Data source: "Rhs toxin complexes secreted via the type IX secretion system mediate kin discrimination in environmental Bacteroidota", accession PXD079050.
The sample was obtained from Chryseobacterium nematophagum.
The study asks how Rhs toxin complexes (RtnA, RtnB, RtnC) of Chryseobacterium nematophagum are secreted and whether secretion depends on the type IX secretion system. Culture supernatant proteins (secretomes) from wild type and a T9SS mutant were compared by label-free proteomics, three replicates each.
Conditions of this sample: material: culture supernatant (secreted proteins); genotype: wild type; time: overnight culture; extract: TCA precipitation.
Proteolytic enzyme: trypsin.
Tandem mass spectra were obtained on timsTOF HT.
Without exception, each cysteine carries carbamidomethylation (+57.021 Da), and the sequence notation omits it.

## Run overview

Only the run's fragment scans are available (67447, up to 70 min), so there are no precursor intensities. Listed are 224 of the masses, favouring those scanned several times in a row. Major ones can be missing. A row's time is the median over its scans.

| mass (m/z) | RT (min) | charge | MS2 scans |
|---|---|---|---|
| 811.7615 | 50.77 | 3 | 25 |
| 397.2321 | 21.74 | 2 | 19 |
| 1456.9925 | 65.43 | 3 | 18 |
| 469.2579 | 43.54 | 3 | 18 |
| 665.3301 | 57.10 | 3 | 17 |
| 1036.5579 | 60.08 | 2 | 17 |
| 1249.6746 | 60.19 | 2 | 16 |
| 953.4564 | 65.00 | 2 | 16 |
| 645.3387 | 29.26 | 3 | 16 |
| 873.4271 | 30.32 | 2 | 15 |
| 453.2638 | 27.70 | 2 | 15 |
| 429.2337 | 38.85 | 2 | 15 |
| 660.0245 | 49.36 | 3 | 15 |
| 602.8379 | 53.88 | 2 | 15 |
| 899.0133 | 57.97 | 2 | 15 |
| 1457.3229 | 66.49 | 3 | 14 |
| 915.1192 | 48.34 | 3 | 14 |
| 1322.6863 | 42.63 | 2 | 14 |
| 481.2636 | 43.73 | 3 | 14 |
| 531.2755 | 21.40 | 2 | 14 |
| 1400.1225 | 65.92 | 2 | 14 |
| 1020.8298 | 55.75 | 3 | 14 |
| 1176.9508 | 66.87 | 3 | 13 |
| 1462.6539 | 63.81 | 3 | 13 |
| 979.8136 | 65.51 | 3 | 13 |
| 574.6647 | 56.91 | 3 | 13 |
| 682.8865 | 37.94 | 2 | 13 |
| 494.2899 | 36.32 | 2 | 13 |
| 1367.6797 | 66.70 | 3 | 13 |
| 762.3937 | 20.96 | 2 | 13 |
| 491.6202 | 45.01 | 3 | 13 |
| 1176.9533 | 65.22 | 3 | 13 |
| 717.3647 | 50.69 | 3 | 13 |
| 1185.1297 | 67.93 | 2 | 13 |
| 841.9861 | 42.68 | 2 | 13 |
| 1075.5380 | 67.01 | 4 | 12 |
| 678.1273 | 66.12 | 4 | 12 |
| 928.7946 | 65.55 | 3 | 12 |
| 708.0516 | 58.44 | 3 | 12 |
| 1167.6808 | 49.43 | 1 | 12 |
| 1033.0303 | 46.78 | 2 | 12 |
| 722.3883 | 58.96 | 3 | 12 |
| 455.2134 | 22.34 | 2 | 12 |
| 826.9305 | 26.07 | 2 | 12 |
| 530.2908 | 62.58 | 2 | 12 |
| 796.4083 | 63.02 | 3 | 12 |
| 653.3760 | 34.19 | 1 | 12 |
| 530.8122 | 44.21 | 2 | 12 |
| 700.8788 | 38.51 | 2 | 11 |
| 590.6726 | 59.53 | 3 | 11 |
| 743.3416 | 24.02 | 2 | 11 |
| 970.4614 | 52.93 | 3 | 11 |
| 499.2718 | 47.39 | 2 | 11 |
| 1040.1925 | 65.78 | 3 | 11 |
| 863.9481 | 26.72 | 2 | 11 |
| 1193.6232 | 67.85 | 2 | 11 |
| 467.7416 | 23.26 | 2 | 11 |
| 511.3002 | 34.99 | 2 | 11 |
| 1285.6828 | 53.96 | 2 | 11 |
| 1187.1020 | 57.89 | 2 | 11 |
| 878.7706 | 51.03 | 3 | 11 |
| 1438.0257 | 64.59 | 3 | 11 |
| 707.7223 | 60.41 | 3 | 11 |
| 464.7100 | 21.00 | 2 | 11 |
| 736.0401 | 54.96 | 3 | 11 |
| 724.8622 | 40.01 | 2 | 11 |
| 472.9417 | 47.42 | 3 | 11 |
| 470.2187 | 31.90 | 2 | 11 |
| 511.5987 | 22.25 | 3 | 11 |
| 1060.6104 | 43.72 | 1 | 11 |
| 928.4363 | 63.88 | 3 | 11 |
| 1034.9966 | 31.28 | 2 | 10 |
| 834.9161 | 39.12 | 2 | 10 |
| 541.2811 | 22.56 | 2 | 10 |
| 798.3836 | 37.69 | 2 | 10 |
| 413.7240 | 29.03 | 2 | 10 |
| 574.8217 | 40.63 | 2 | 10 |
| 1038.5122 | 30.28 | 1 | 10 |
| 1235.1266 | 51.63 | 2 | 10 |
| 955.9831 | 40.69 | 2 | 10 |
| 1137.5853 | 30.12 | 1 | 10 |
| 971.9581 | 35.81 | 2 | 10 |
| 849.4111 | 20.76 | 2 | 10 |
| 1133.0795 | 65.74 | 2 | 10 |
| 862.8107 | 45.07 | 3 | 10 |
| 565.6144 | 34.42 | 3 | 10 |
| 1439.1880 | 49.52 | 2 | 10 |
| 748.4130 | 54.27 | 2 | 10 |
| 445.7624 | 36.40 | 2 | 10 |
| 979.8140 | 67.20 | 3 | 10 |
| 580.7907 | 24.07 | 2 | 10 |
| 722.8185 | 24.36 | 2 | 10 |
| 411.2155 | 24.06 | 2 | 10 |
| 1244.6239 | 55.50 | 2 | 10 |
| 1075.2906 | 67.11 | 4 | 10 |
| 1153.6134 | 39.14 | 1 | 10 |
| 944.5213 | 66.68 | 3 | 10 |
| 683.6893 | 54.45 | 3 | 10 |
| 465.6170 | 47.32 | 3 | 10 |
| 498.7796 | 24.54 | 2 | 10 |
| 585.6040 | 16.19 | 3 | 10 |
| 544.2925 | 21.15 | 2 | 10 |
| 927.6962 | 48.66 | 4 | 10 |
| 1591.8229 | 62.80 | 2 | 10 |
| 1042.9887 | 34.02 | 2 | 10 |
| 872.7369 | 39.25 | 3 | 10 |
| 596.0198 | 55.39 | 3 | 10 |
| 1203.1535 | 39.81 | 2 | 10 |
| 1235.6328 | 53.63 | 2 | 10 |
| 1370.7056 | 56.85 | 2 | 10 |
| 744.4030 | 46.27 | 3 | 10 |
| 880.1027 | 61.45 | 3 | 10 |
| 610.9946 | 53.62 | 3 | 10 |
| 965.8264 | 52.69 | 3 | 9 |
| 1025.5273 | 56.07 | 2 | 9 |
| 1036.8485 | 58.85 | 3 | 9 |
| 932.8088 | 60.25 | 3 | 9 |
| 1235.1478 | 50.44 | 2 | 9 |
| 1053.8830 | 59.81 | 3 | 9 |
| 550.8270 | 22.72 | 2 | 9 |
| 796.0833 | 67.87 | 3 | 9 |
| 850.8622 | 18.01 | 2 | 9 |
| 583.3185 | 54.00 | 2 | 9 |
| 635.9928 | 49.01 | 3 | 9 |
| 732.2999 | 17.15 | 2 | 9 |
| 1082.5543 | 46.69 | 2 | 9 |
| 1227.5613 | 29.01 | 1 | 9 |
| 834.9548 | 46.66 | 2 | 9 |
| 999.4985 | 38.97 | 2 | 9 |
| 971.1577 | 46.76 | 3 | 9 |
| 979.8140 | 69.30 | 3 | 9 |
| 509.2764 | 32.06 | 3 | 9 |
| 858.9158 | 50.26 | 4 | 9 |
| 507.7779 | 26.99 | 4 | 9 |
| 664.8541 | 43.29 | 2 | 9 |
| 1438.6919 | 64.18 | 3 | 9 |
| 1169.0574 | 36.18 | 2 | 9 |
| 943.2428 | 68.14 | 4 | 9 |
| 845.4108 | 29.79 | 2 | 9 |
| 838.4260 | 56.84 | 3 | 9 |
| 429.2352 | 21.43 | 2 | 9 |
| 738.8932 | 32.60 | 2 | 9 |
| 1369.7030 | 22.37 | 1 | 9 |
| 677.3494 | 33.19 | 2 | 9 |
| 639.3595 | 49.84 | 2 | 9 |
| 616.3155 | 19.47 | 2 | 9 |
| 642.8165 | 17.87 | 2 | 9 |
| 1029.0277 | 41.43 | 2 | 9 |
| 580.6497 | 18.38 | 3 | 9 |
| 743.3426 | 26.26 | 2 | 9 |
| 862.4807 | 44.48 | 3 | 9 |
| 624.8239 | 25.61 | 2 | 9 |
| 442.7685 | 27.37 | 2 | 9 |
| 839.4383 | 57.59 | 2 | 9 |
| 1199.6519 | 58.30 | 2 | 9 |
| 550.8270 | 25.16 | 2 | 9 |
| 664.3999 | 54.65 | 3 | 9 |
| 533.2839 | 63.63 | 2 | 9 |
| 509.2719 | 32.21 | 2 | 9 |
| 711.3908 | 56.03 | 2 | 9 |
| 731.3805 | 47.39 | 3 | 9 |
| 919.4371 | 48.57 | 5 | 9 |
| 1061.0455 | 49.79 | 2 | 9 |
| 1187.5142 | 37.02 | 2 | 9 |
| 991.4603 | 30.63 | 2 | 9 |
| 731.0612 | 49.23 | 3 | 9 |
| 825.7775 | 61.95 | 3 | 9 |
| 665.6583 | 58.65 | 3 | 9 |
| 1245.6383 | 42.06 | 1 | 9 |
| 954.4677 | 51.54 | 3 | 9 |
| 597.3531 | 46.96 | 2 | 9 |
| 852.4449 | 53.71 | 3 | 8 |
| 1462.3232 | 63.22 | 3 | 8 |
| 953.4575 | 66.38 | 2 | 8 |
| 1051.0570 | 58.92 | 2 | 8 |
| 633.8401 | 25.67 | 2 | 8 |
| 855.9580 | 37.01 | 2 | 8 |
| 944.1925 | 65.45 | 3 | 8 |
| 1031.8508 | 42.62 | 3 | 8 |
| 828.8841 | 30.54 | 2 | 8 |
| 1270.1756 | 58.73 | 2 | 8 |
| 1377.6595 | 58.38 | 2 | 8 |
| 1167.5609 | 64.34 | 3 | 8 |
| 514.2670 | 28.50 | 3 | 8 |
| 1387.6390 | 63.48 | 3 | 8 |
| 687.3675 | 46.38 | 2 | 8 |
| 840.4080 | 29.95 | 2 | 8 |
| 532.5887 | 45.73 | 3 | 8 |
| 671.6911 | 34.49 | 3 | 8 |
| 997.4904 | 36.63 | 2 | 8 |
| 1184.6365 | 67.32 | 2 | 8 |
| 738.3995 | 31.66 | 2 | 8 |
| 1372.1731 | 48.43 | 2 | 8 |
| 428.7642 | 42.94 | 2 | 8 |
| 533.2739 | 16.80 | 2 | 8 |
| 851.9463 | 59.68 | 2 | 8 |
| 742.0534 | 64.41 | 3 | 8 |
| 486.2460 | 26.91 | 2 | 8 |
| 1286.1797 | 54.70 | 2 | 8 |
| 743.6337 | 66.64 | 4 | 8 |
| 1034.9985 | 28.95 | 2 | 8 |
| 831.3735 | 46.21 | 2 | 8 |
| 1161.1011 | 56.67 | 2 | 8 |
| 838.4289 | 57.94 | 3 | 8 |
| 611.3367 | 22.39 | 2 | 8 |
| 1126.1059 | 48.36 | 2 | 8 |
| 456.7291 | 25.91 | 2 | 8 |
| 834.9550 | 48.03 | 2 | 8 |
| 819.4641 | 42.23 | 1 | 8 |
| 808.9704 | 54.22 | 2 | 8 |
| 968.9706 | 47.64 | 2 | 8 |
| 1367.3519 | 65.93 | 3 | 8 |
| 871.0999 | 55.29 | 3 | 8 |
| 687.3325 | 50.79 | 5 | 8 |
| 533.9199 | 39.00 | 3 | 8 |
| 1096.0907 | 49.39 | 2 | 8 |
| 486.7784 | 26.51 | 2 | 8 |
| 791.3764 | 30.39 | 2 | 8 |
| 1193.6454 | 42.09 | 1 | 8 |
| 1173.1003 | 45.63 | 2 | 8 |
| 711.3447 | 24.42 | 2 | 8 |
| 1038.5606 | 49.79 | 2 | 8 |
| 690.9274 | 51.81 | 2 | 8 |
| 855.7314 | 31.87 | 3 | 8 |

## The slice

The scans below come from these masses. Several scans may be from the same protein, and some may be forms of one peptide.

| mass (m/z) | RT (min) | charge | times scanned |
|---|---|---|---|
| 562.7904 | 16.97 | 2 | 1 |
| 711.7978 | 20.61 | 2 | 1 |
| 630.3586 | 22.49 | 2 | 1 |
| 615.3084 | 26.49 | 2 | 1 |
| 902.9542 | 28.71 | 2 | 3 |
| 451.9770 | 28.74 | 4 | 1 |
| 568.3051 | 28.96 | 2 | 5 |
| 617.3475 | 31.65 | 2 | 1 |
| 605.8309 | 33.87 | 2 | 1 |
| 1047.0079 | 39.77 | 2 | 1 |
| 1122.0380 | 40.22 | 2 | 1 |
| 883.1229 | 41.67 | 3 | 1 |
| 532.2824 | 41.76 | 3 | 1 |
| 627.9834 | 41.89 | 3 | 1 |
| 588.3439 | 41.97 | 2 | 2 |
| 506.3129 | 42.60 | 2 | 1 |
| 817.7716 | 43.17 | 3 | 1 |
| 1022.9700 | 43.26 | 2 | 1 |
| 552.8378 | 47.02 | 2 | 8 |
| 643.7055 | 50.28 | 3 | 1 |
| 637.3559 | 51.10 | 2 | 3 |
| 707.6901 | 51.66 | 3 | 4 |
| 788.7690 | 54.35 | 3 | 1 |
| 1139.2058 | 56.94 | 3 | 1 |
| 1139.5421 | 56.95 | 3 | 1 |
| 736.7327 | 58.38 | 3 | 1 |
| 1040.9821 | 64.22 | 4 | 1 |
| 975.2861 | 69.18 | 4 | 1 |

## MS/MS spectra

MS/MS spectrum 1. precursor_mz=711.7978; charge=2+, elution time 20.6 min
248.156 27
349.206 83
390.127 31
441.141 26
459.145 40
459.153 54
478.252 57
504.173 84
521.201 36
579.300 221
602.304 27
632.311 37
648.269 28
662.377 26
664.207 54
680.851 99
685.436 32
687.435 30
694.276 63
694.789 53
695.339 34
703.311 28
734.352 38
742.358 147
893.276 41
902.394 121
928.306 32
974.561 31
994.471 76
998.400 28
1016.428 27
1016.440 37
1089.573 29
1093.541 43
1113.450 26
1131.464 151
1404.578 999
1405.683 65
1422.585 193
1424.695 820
What it could be:
  QYDNCYTETTK (99%)
Annotation: y3 at 349.206, y4 at 478.252, y5 at 579.300, y6 at 742.358, y7 at 902.394, y8 at 1016.440, y9 at 1131.464, b4 at 521.201, y9-H2O at 1113.450, b3-NH3 at 390.127, b4-NH3 at 504.173, b5-NH3 at 664.207, precursor at 1422.585

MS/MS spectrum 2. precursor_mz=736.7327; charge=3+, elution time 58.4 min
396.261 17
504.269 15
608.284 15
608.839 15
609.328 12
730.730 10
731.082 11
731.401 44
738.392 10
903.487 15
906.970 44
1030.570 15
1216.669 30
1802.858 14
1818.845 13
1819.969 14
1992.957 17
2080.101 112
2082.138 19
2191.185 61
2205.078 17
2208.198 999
What it could be:
  KPGIPELQEWKDLVADLEK (90%)
Annotation: y4 at 504.269, y9 at 1030.570, y10 at 1216.669, y10++ at 608.839, y15++ at 906.970, y18 at 2080.101, b4 at 396.261, b16 at 1819.969, precursor-H2O+++ at 730.730, precursor at 2208.198

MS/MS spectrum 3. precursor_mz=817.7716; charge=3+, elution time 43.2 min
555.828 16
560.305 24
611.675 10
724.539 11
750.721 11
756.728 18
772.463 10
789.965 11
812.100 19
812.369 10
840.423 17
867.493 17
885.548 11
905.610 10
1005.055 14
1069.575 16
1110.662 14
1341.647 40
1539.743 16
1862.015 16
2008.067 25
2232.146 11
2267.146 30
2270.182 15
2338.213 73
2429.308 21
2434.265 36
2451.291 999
What it could be:
  IAEEFEIRHESPQLLVLENGK (90%)
Annotation: y5 at 560.305, y7 at 772.463, y8 at 885.548, y10 at 1110.662, y10++ at 555.828, y16 at 1862.015, y17++ at 1005.055, y18++ at 1069.575, y19 at 2267.146, y20 at 2338.213, b11 at 1341.647, b14++ at 840.423, precursor-NH3+++ at 812.100, precursor at 2451.291

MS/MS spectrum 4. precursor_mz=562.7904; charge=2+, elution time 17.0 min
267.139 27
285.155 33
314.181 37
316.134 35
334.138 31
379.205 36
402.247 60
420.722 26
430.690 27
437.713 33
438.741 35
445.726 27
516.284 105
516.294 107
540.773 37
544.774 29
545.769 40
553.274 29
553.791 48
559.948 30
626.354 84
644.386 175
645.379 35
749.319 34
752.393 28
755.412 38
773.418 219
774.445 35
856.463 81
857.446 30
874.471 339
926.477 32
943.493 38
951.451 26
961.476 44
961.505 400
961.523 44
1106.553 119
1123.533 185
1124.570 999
What it could be:
  YSTEKNNIR (70%)
  YSTEKNNLR (30%)
Annotation for the leading candidate: y3 at 402.247, y4 at 516.284, y5 at 644.386, y6 at 773.418, y7 at 874.471, y8 at 961.505, y5-NH3++ at 314.181, y6-H2O at 755.412, y7-H2O at 856.463, y7-NH3 at 857.446, y8-H2O at 943.493, b3-H2O at 334.138, precursor-H2O++ at 553.791, precursor at 1124.570

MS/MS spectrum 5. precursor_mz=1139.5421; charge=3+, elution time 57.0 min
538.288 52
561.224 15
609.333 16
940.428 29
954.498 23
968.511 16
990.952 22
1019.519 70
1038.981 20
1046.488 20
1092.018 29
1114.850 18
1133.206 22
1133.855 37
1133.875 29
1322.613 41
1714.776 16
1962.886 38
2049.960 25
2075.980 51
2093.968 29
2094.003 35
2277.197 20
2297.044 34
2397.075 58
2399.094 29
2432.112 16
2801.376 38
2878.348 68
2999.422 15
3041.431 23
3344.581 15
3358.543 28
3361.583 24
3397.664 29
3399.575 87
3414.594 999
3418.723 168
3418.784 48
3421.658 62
What it could be:
  VGNEYHILFDDDNSLFTLSDTPQNAAYIDK via the M+1 peak (60%)
  something else (40%)
Annotation: y4 at 538.288, y5 at 609.333, y9 at 1019.519, y12 at 1322.613, b16++ at 940.428, b17++ at 990.952, b18 at 2093.968, b21 at 2397.075, b26 at 2878.348, b27 at 3041.431, y26-NH3 at 2999.422, b15-H2O at 1714.776, b17-H2O at 1962.886, b18-H2O at 2075.980, b18-NH3++ at 1038.981, precursor-H2O+++ at 1133.206

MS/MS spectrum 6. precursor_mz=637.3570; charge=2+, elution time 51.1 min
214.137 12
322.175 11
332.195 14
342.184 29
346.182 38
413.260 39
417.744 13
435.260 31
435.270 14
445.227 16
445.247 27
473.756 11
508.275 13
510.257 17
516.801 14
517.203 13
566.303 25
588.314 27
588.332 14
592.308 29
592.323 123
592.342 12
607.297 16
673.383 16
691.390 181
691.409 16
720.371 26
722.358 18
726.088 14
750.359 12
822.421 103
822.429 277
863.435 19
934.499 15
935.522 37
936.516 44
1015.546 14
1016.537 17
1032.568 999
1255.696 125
What it could be:
  QIPIMVFVGNR (99%)
Annotation: y3 at 346.182, y4 at 445.247, y5 at 592.323, y6 at 691.390, y7 at 822.429, y8 at 935.522, y9 at 1032.568, y9-NH3 at 1015.546, y9-NH3++ at 508.275, b3-NH3 at 322.175, b4-NH3 at 435.260, b5-NH3 at 566.303, int(PIM) at 342.184
Probable second peptide in the scan: AAAHGDINLITLLM[+15.9949]GAQGK [z=3] - y3 at 332.195, y7 at 720.371, b8 at 750.359, b9 at 863.435, y9 at 934.499

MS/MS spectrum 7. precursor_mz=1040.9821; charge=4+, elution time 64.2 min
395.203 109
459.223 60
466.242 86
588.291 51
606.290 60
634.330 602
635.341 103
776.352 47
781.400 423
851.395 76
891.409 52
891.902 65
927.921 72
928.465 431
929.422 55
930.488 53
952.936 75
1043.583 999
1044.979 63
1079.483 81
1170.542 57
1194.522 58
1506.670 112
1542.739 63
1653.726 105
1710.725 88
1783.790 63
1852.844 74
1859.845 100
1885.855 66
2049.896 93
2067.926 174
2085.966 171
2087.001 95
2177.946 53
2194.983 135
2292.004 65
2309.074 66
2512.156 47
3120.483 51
What it could be: unidentified

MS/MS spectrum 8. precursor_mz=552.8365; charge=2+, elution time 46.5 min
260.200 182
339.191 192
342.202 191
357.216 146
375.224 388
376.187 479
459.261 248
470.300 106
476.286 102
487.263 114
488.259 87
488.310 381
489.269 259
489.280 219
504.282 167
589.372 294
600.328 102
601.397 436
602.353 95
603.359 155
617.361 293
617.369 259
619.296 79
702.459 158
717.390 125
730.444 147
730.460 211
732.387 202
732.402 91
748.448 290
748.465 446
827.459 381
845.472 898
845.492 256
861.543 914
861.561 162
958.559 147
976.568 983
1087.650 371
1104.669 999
What it could be:
  KDLFLIDLK (99%)
Annotation: y2 at 260.200, y3 at 375.224, y4 at 488.310, y5 at 601.397, y6 at 748.465, y7 at 861.543, y8 at 976.568, b3 at 357.216, b4 at 504.282, b5 at 617.369, b6 at 730.444, b7 at 845.472, b8 at 958.559, y4-H2O at 470.300, b4-NH3 at 487.263, b5-NH3 at 600.328, b7-H2O at 827.459, a4 at 476.286, a5 at 589.372, a6 at 702.459, precursor at 1104.669, int(LID) at 342.202, int(DLF) at 376.187, int(DLFL) at 489.269

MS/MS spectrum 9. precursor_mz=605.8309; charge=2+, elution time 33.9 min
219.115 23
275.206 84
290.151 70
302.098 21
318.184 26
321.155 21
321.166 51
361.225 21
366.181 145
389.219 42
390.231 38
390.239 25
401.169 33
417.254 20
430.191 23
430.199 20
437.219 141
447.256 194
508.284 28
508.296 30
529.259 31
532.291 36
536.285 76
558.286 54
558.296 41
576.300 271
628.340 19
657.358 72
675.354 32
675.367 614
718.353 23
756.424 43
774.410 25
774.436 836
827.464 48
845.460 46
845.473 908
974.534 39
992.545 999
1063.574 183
What it could be:
  FAFAVVEGDKK (99%)
Annotation: y2 at 275.206, y3 at 390.231, y4 at 447.256, y5 at 576.300, y6 at 675.367, y7 at 774.436, y8 at 845.473, y9 at 992.545, y10 at 1063.574, y10++ at 532.291, b2 at 219.115, b3 at 366.181, b4 at 437.219, b5 at 536.285, y5-H2O at 558.286, y6-H2O at 657.358, y7-H2O at 756.424, y8-H2O at 827.464, y9-H2O at 974.534, a5 at 508.296, int(AFA) at 290.151, int(EGD) at 302.098, int(FAV) at 318.184, int(AFAV) at 389.219, int(VEGD) at 401.169, int(EGDK) at 430.191

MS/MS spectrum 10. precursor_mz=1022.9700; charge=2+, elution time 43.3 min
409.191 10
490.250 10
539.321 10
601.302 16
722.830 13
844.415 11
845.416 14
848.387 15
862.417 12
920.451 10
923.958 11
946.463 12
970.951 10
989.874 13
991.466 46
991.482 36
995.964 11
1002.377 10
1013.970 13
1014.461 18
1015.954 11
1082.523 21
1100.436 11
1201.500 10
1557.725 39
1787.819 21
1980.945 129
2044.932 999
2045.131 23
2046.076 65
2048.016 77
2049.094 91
What it could be:
  AWTELKDTHDFFM[+15.9949]MTR (50%)
  AWTELKDTHDFFMM[+15.9949]TR (40%)
Annotation for the leading candidate: y6 at 848.387, y9 at 1201.500, y11++ at 722.830, y12 at 1557.725, y14 at 1787.819, b5 at 601.302, b7 at 844.415, b9 at 1082.523, y4-CH4SO at 490.250, precursor-H2O++ at 1013.970, precursor-NH3++ at 1014.461, precursor at 2044.932

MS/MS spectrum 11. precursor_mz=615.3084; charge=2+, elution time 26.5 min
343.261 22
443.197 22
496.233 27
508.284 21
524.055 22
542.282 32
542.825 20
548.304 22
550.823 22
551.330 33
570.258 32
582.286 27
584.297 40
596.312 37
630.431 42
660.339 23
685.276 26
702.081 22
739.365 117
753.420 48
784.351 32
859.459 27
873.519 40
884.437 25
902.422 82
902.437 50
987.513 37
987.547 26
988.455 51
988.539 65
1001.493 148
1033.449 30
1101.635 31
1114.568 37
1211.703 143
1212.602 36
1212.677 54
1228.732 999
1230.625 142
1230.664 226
What it could be:
  DIVYDKYDAK (90%)
Annotation: y4 at 496.233, y6 at 739.365, y7 at 902.422, y8 at 1001.493, y9 at 1114.568, y7-NH3++ at 443.197

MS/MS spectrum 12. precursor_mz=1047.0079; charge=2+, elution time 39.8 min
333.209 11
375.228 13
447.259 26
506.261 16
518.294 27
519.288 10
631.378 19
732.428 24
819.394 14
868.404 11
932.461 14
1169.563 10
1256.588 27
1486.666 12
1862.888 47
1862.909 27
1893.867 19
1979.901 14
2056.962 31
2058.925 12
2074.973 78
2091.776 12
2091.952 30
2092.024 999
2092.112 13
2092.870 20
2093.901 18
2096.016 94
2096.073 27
What it could be:
  ISSAFTTESNCYTLANVSK (90%)
Annotation: y3 at 333.209, y4 at 447.259, y5 at 518.294, y6 at 631.378, y7 at 732.428, y10 at 1169.563, y11 at 1256.588, y13 at 1486.666, y18 at 1979.901, b5 at 506.261, b8-H2O at 819.394

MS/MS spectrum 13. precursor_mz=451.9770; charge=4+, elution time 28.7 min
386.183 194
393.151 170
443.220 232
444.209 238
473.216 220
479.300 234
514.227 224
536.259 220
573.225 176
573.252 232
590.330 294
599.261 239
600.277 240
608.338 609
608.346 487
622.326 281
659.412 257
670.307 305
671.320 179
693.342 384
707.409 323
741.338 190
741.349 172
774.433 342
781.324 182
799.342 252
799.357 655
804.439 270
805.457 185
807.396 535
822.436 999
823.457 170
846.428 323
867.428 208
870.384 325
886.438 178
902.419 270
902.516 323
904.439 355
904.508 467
What it could be:
  APEKEDAEIDVEGFKK (99%)
Annotation: y4 at 479.300, y5 at 608.338, y6 at 707.409, y7 at 822.436, y15++ at 867.428, b6 at 670.307, b7 at 741.338, b8 at 870.384, y5-H2O at 590.330, y7-H2O at 804.439, int(KEDA) at 444.209

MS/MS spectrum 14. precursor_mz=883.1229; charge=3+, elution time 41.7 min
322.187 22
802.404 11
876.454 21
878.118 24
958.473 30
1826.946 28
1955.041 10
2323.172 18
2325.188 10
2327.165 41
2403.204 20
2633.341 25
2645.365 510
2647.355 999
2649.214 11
What it could be:
  LINSNM[+15.9949]LN[+0.9840]VALETEVIGNVVEGSSK (15%)
  LINSNM[+15.9949]LNVALETEVIGNVVEGSSK via the M+1 peak (5%)
  LINSN[+0.9840]M[+15.9949]LNVALETEVIGNVVEGSSK (5%)
  LIN[+0.9840]SNM[+15.9949]LNVALETEVIGNVVEGSSK (5%)
  something else (70%)
Annotation for the leading candidate: y9 at 876.454, b7 at 802.404, b22 at 2327.165, y23-H2O at 2403.204, precursor at 2647.355

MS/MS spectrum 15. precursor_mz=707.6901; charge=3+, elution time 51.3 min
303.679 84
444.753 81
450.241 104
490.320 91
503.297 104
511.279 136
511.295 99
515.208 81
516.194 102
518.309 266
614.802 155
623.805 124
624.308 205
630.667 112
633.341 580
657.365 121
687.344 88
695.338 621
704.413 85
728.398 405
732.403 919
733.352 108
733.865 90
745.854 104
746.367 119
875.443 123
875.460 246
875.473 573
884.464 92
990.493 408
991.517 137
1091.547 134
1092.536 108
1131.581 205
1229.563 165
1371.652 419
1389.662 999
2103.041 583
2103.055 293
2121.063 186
What it could be: none found

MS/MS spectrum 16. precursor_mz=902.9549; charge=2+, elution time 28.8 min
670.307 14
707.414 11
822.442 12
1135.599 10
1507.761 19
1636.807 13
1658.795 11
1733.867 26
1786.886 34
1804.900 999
The same neutral mass as scan 13, at another charge and at about the same time. The peaks in common include that scan's b6, y6 and y7.
What it could be:
  APEKEDAEIDVEGFKK (90%)
Annotation: y6 at 707.414, y7 at 822.442, y10 at 1135.599, y13 at 1507.761, y14 at 1636.807, y15 at 1733.867, b6 at 670.307, b15 at 1658.795, precursor at 1804.900

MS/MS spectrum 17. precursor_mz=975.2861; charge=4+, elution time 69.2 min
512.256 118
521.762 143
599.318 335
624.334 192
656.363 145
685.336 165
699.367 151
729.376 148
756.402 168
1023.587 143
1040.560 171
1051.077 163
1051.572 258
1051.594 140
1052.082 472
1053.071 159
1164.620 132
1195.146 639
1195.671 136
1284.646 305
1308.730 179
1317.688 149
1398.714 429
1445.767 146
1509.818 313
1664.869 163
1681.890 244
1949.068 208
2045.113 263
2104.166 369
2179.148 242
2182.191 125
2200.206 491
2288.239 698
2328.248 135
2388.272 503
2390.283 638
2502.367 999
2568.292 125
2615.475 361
What it could be:
  NAATQLGVSEAELLLTSVGDGVTILKPEFQNILTEVK (60%)
  something else (40%)
Annotation: y11 at 1317.688, y12 at 1445.767, y19++ at 1051.077, y20 at 2200.206, y22 at 2388.272, b6 at 599.318, b13 at 1284.646, y20-H2O at 2182.191, b17-NH3 at 1681.890, y19++ isotope at 1051.572, y19++ 2nd isotope at 1052.082

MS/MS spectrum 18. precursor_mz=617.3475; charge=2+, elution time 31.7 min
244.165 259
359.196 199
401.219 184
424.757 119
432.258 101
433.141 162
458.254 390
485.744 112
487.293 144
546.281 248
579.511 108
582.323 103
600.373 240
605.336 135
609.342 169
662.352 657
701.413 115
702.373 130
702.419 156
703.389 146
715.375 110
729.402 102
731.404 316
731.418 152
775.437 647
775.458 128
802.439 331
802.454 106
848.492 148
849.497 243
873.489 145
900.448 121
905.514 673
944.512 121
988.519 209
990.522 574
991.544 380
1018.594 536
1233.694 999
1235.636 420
What it could be:
  TNLGFTIKDPK (99%)
Annotation: y2 at 244.165, y3 at 359.196, y4 at 487.293, y5 at 600.373, y6 at 701.413, y7 at 848.492, y8 at 905.514, y9 at 1018.594, b9 at 990.522, b7-H2O at 729.402, precursor at 1233.694

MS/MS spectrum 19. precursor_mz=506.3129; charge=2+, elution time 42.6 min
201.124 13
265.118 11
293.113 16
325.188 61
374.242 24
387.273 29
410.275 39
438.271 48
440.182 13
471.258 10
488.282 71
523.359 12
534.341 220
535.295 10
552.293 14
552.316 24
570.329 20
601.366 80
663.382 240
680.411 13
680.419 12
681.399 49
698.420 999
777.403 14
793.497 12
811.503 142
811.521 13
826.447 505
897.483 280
What it could be:
  SLIPININK (99%)
Annotation: y3 at 374.242, y4 at 488.282, y5 at 601.366, y6 at 698.420, y7 at 811.503, b2 at 201.124, y4-NH3 at 471.258, y6-NH3 at 681.399, int(PIN) at 325.188, int(IPIN) at 438.271, int(PININ) at 552.316

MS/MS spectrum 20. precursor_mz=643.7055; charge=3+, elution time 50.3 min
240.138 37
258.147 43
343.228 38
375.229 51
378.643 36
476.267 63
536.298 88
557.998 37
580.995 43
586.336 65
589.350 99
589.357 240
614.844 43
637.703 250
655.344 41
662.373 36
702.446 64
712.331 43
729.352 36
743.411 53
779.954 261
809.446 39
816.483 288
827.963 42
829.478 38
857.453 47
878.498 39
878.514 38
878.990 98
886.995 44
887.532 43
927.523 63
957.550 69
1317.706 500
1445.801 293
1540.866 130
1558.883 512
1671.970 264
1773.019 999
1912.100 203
What it could be:
  GVTILKPEFQNILTEVK (99%)
Annotation: y3 at 375.229, y4 at 476.267, y5 at 589.357, y6 at 702.446, y7 at 816.483, y11 at 1317.706, y12 at 1445.801, y13 at 1558.883, y13++ at 779.954, y14 at 1671.970, y14+++ at 557.998, y15 at 1773.019, b3 at 258.147, y8-NH3 at 927.523, y13-H2O at 1540.866, y15-NH3++ at 878.498, b3-H2O at 240.138, b12-NH3++ at 662.373, precursor-H2O+++ at 637.703

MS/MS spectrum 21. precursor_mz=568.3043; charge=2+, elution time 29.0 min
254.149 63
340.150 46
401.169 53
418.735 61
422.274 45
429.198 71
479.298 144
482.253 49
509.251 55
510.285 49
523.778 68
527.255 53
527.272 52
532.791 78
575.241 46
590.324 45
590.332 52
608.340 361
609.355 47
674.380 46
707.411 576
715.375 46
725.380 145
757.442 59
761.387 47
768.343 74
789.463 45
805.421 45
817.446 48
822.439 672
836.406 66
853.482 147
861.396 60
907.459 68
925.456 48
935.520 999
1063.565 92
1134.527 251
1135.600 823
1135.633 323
Against scan 13, this peptide measures about 669.28 Da lighter. Recurring here: that scan's y4, y5, y6 and y7. Shifted by that mass, divided by the ion's charge: scan 13's y15++ to 532.791 (y9++ here).
What it could be:
  AEIDVEGFKK (99%)
Annotation: y3 at 422.274, y4 at 479.298, y5 at 608.340, y6 at 707.411, y7 at 822.439, y8 at 935.520, y9++ at 532.791, b4 at 429.198, b8 at 861.396, y5-H2O at 590.332, y7-NH3 at 805.421, y9-H2O++ at 523.778, precursor at 1135.600, int(DVEG) at 401.169

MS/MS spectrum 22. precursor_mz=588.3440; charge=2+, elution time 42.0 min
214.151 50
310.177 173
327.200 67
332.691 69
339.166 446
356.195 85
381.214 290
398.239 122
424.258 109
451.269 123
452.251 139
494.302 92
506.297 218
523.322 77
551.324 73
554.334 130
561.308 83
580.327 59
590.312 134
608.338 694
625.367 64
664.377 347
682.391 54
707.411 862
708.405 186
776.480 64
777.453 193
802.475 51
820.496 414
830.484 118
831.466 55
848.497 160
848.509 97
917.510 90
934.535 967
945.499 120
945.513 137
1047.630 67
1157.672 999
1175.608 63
What it could be:
  QINLVNIAYK (99%)
Annotation: y2 at 310.177, y3 at 381.214, y4 at 494.302, y5 at 608.338, y6 at 707.411, y7 at 820.496, y8 at 934.535, y9 at 1047.630, b3 at 356.195, b6 at 682.391, y8-NH3 at 917.510, b3-NH3 at 339.166, b4-H2O at 451.269, b4-NH3 at 452.251, b5-NH3 at 551.324, b6-H2O at 664.377, b8-H2O at 848.497, int(VNIA) at 398.239

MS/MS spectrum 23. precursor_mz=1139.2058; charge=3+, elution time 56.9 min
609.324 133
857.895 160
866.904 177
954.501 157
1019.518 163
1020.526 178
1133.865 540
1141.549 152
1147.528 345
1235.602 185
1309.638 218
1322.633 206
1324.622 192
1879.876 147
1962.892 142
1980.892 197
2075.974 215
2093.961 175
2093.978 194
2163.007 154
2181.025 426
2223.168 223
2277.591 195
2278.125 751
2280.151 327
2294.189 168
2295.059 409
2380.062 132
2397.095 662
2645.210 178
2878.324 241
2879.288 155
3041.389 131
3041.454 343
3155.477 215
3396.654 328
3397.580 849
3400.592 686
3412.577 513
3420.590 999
What it could be:
  VGNEYHILFDDDNSLFTLSDTPQNAAYIDK (90%)
Annotation: y5 at 609.324, y9 at 1019.518, y11 at 1235.602, y12 at 1322.633, b15++ at 866.904, b16 at 1879.876, b17 at 1980.892, b18 at 2093.978, b19 at 2181.025, b21 at 2397.095, b26 at 2878.324, b27 at 3041.389, b15-H2O++ at 857.895, b17-H2O at 1962.892, b18-H2O at 2075.974, b19-H2O at 2163.007, b21-NH3 at 2380.062, y9 isotope at 1020.526

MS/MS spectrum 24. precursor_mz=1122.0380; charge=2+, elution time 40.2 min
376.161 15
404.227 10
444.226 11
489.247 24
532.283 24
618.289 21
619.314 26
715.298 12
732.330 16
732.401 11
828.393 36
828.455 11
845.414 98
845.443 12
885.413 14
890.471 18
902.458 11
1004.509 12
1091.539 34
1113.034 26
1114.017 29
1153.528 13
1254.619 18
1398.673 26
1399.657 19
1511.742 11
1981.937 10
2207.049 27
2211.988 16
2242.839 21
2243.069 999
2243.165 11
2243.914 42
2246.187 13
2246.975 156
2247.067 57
What it could be:
  FNNIENIGSYSNGTLSQATGR (99%)
Annotation: y4 at 404.227, y5 at 532.283, y6 at 619.314, y7 at 732.401, y9 at 890.471, y10 at 1004.509, y11 at 1091.539, y12 at 1254.619, y14 at 1398.673, y15 at 1511.742, y19 at 1981.937, b3 at 376.161, b4 at 489.247, b5 at 618.289, b6 at 732.330, b7 at 845.414, b6-NH3 at 715.298, b7-NH3 at 828.393, b8-NH3 at 885.413, precursor-H2O++ at 1113.034, precursor at 2243.069

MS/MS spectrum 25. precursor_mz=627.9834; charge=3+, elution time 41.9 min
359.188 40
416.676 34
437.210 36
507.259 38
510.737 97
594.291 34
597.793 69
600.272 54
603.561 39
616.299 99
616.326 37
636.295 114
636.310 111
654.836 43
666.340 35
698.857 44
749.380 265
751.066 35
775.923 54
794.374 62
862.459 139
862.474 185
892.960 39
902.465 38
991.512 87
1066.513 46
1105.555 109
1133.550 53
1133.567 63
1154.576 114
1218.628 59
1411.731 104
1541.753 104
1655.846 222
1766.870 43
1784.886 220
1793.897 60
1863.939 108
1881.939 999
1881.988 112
What it could be: unidentified

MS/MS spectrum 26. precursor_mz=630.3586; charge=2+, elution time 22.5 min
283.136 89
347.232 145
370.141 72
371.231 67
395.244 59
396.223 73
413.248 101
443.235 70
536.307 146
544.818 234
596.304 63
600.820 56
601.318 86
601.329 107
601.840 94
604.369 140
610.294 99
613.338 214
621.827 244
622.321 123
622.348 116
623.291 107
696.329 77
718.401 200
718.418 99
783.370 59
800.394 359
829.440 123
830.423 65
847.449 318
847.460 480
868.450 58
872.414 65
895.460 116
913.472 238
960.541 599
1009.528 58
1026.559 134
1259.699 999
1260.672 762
What it could be:
  GNKIENGSIISK (99%)
Annotation: y3 at 347.232, y6 at 604.369, y7 at 718.401, y8 at 847.449, y9 at 960.541, y10++ at 544.818, y11++ at 601.840, b4 at 413.248, b8 at 800.394, b9 at 913.472, b10 at 1026.559, y8-H2O at 829.440, y8-NH3 at 830.423, y10-NH3++ at 536.307, b3-NH3 at 283.136, b4-H2O at 395.244, b4-NH3 at 396.223, b7-NH3 at 696.329, b8-NH3 at 783.370, b9-H2O at 895.460, b10-NH3 at 1009.528, precursor-NH3++ at 621.827, precursor at 1259.699, int(KIE) at 371.231

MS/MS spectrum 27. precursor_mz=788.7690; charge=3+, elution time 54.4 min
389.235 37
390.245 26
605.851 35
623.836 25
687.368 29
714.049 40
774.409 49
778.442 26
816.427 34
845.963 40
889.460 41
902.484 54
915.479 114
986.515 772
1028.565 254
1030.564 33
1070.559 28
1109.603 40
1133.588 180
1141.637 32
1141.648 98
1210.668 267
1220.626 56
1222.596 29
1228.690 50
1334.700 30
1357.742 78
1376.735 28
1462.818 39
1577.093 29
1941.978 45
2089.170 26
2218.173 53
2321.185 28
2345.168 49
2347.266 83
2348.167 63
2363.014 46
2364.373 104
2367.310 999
What it could be:
  RKPGIPELQEWKDLVADLEK (90%)
Annotation: y3 at 389.235, y8 at 902.484, y9 at 1030.564, b7 at 778.442, b11 at 1334.700, b12 at 1462.818, b14++ at 845.963, b18 at 2089.170, b19 at 2218.173, b19++ at 1109.603

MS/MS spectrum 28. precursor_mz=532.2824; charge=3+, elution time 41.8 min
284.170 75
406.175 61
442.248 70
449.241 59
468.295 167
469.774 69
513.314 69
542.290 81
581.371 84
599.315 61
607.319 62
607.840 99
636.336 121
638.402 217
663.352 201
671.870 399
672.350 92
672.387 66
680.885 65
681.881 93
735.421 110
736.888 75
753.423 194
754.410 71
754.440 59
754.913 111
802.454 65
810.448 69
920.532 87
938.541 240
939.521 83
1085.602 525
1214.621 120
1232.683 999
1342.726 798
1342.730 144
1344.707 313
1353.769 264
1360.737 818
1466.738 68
What it could be:
  SFQFFGKDGLALHK (99%)
Annotation: y2 at 284.170, y4 at 468.295, y5 at 581.371, y6 at 638.402, y7 at 753.423, y9 at 938.541, y9++ at 469.774, y10 at 1085.602, y11 at 1232.683, y12 at 1360.737, y12++ at 680.885, y13++ at 754.410, y7-H2O at 735.421, y9-H2O at 920.532, y11-H2O++ at 607.840, y12-H2O at 1342.726, y12-H2O++ at 671.870, y12-NH3++ at 672.350, y13++ isotope at 754.913

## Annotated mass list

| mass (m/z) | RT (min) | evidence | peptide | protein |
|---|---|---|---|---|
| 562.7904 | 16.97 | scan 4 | YSTEKNNIR (I or L uncertain) | RHS repeat protein (A0A3M7LB16) |
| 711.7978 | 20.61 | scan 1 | QYDNCYTETTK | Protein glutaminase domain-containing protein (A0A3M7LCN2) |
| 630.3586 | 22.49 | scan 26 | GNKIENGSIISK | RHS repeat protein (A0A3M7LB16) |
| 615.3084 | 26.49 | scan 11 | DIVYDKYDAK | RHS repeat protein (A0A3M7LB16) |
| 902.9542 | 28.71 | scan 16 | APEKEDAEIDVEGFKK | Hemin-degrading factor (A0A3M7L732) |
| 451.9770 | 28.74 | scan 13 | APEKEDAEIDVEGFKK | Hemin-degrading factor (A0A3M7L732) |
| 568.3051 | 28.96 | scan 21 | AEIDVEGFKK | Hemin-degrading factor (A0A3M7L732) |
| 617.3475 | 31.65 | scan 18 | TNLGFTIKDPK | RHS repeat protein (A0A3M7LB16) |
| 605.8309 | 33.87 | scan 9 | FAFAVVEGDKK | Hemin-degrading factor (A0A3M7L732) |
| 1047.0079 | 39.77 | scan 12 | ISSAFTTESNCYTLANVSK | Protein glutaminase domain-containing protein (A0A3M7LCN2) |
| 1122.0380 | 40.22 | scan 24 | FNNIENIGSYSNGTLSQATGR | RHS repeat protein (A0A3M7LB16) |
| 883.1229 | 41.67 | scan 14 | LINSNM[+15.9949]LN[+0.9840]VALETEVIGNVVEGSSK (only a guess) | RHS repeat protein (A0A3M7LB16), if the peptide is right |
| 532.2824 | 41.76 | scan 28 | SFQFFGKDGLALHK | Hemin-degrading factor (A0A3M7L732) |
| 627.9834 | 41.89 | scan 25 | unassigned | - |
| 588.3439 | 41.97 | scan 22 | QINLVNIAYK | M penetrans family 1 protein (A0A3M7TBQ2) |
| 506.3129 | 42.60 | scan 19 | SLIPININK | Protein glutaminase domain-containing protein (A0A3M7LCN2) |
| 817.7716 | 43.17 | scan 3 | IAEEFEIRHESPQLLVLENGK | ytxJ |
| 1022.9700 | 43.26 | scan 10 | AWTELKDTHDFFM[+15.9949]MTR (site uncertain) | Hemin-degrading factor (A0A3M7L732) |
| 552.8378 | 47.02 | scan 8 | KDLFLIDLK | rimP |
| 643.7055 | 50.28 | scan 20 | GVTILKPEFQNILTEVK | Hemin-degrading factor (A0A3M7L732) |
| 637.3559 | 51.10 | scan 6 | QIPIMVFVGNR | Hemin-degrading factor (A0A3M7L732) |
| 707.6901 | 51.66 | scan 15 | unassigned | - |
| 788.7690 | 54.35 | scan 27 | RKPGIPELQEWKDLVADLEK | Hemin-degrading factor (A0A3M7L732) |
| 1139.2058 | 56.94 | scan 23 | VGNEYHILFDDDNSLFTLSDTPQNAAYIDK | Protein glutaminase domain-containing protein (A0A3M7LCN2) |
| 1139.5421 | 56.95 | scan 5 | VGNEYHILFDDDNSLFTLSDTPQNAAYIDK via the M+1 peak (uncertain) | Protein glutaminase domain-containing protein (A0A3M7LCN2), if the peptide is right |
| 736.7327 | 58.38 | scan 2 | KPGIPELQEWKDLVADLEK | Hemin-degrading factor (A0A3M7L732) |
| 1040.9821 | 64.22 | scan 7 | unassigned | - |
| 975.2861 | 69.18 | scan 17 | NAATQLGVSEAELLLTSVGDGVTILKPEFQNILTEVK (uncertain) | Hemin-degrading factor (A0A3M7L732), if the peptide is right |

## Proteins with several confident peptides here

- Scans 1, 12, 19 and 23: 4 peptides of Protein glutaminase domain-containing protein (D1632_06085, A0A3M7LCN2). These scans cover residues 51-89, 273-291 and 301-311 of its 321 residues. Scan 5 may belong here too.
- Scans 2, 6, 9, 10, 13, 16, 20, 21, 27 and 28: 9 peptides of Hemin-degrading factor (D1632_13115, A0A3M7L732). These scans cover residues 46-62, 113-137, 174-205, 242-252 and 323-342 of its 342 residues. Scan 17 may belong here too.
- Scans 4, 11, 18, 24 and 26: 5 peptides of RHS repeat protein (D1632_14120, A0A3M7LB16). These scans cover residues 234-244, 250-270, 686-697, 809-817 and 874-883 of its 1016 residues. Scan 14 may belong here too.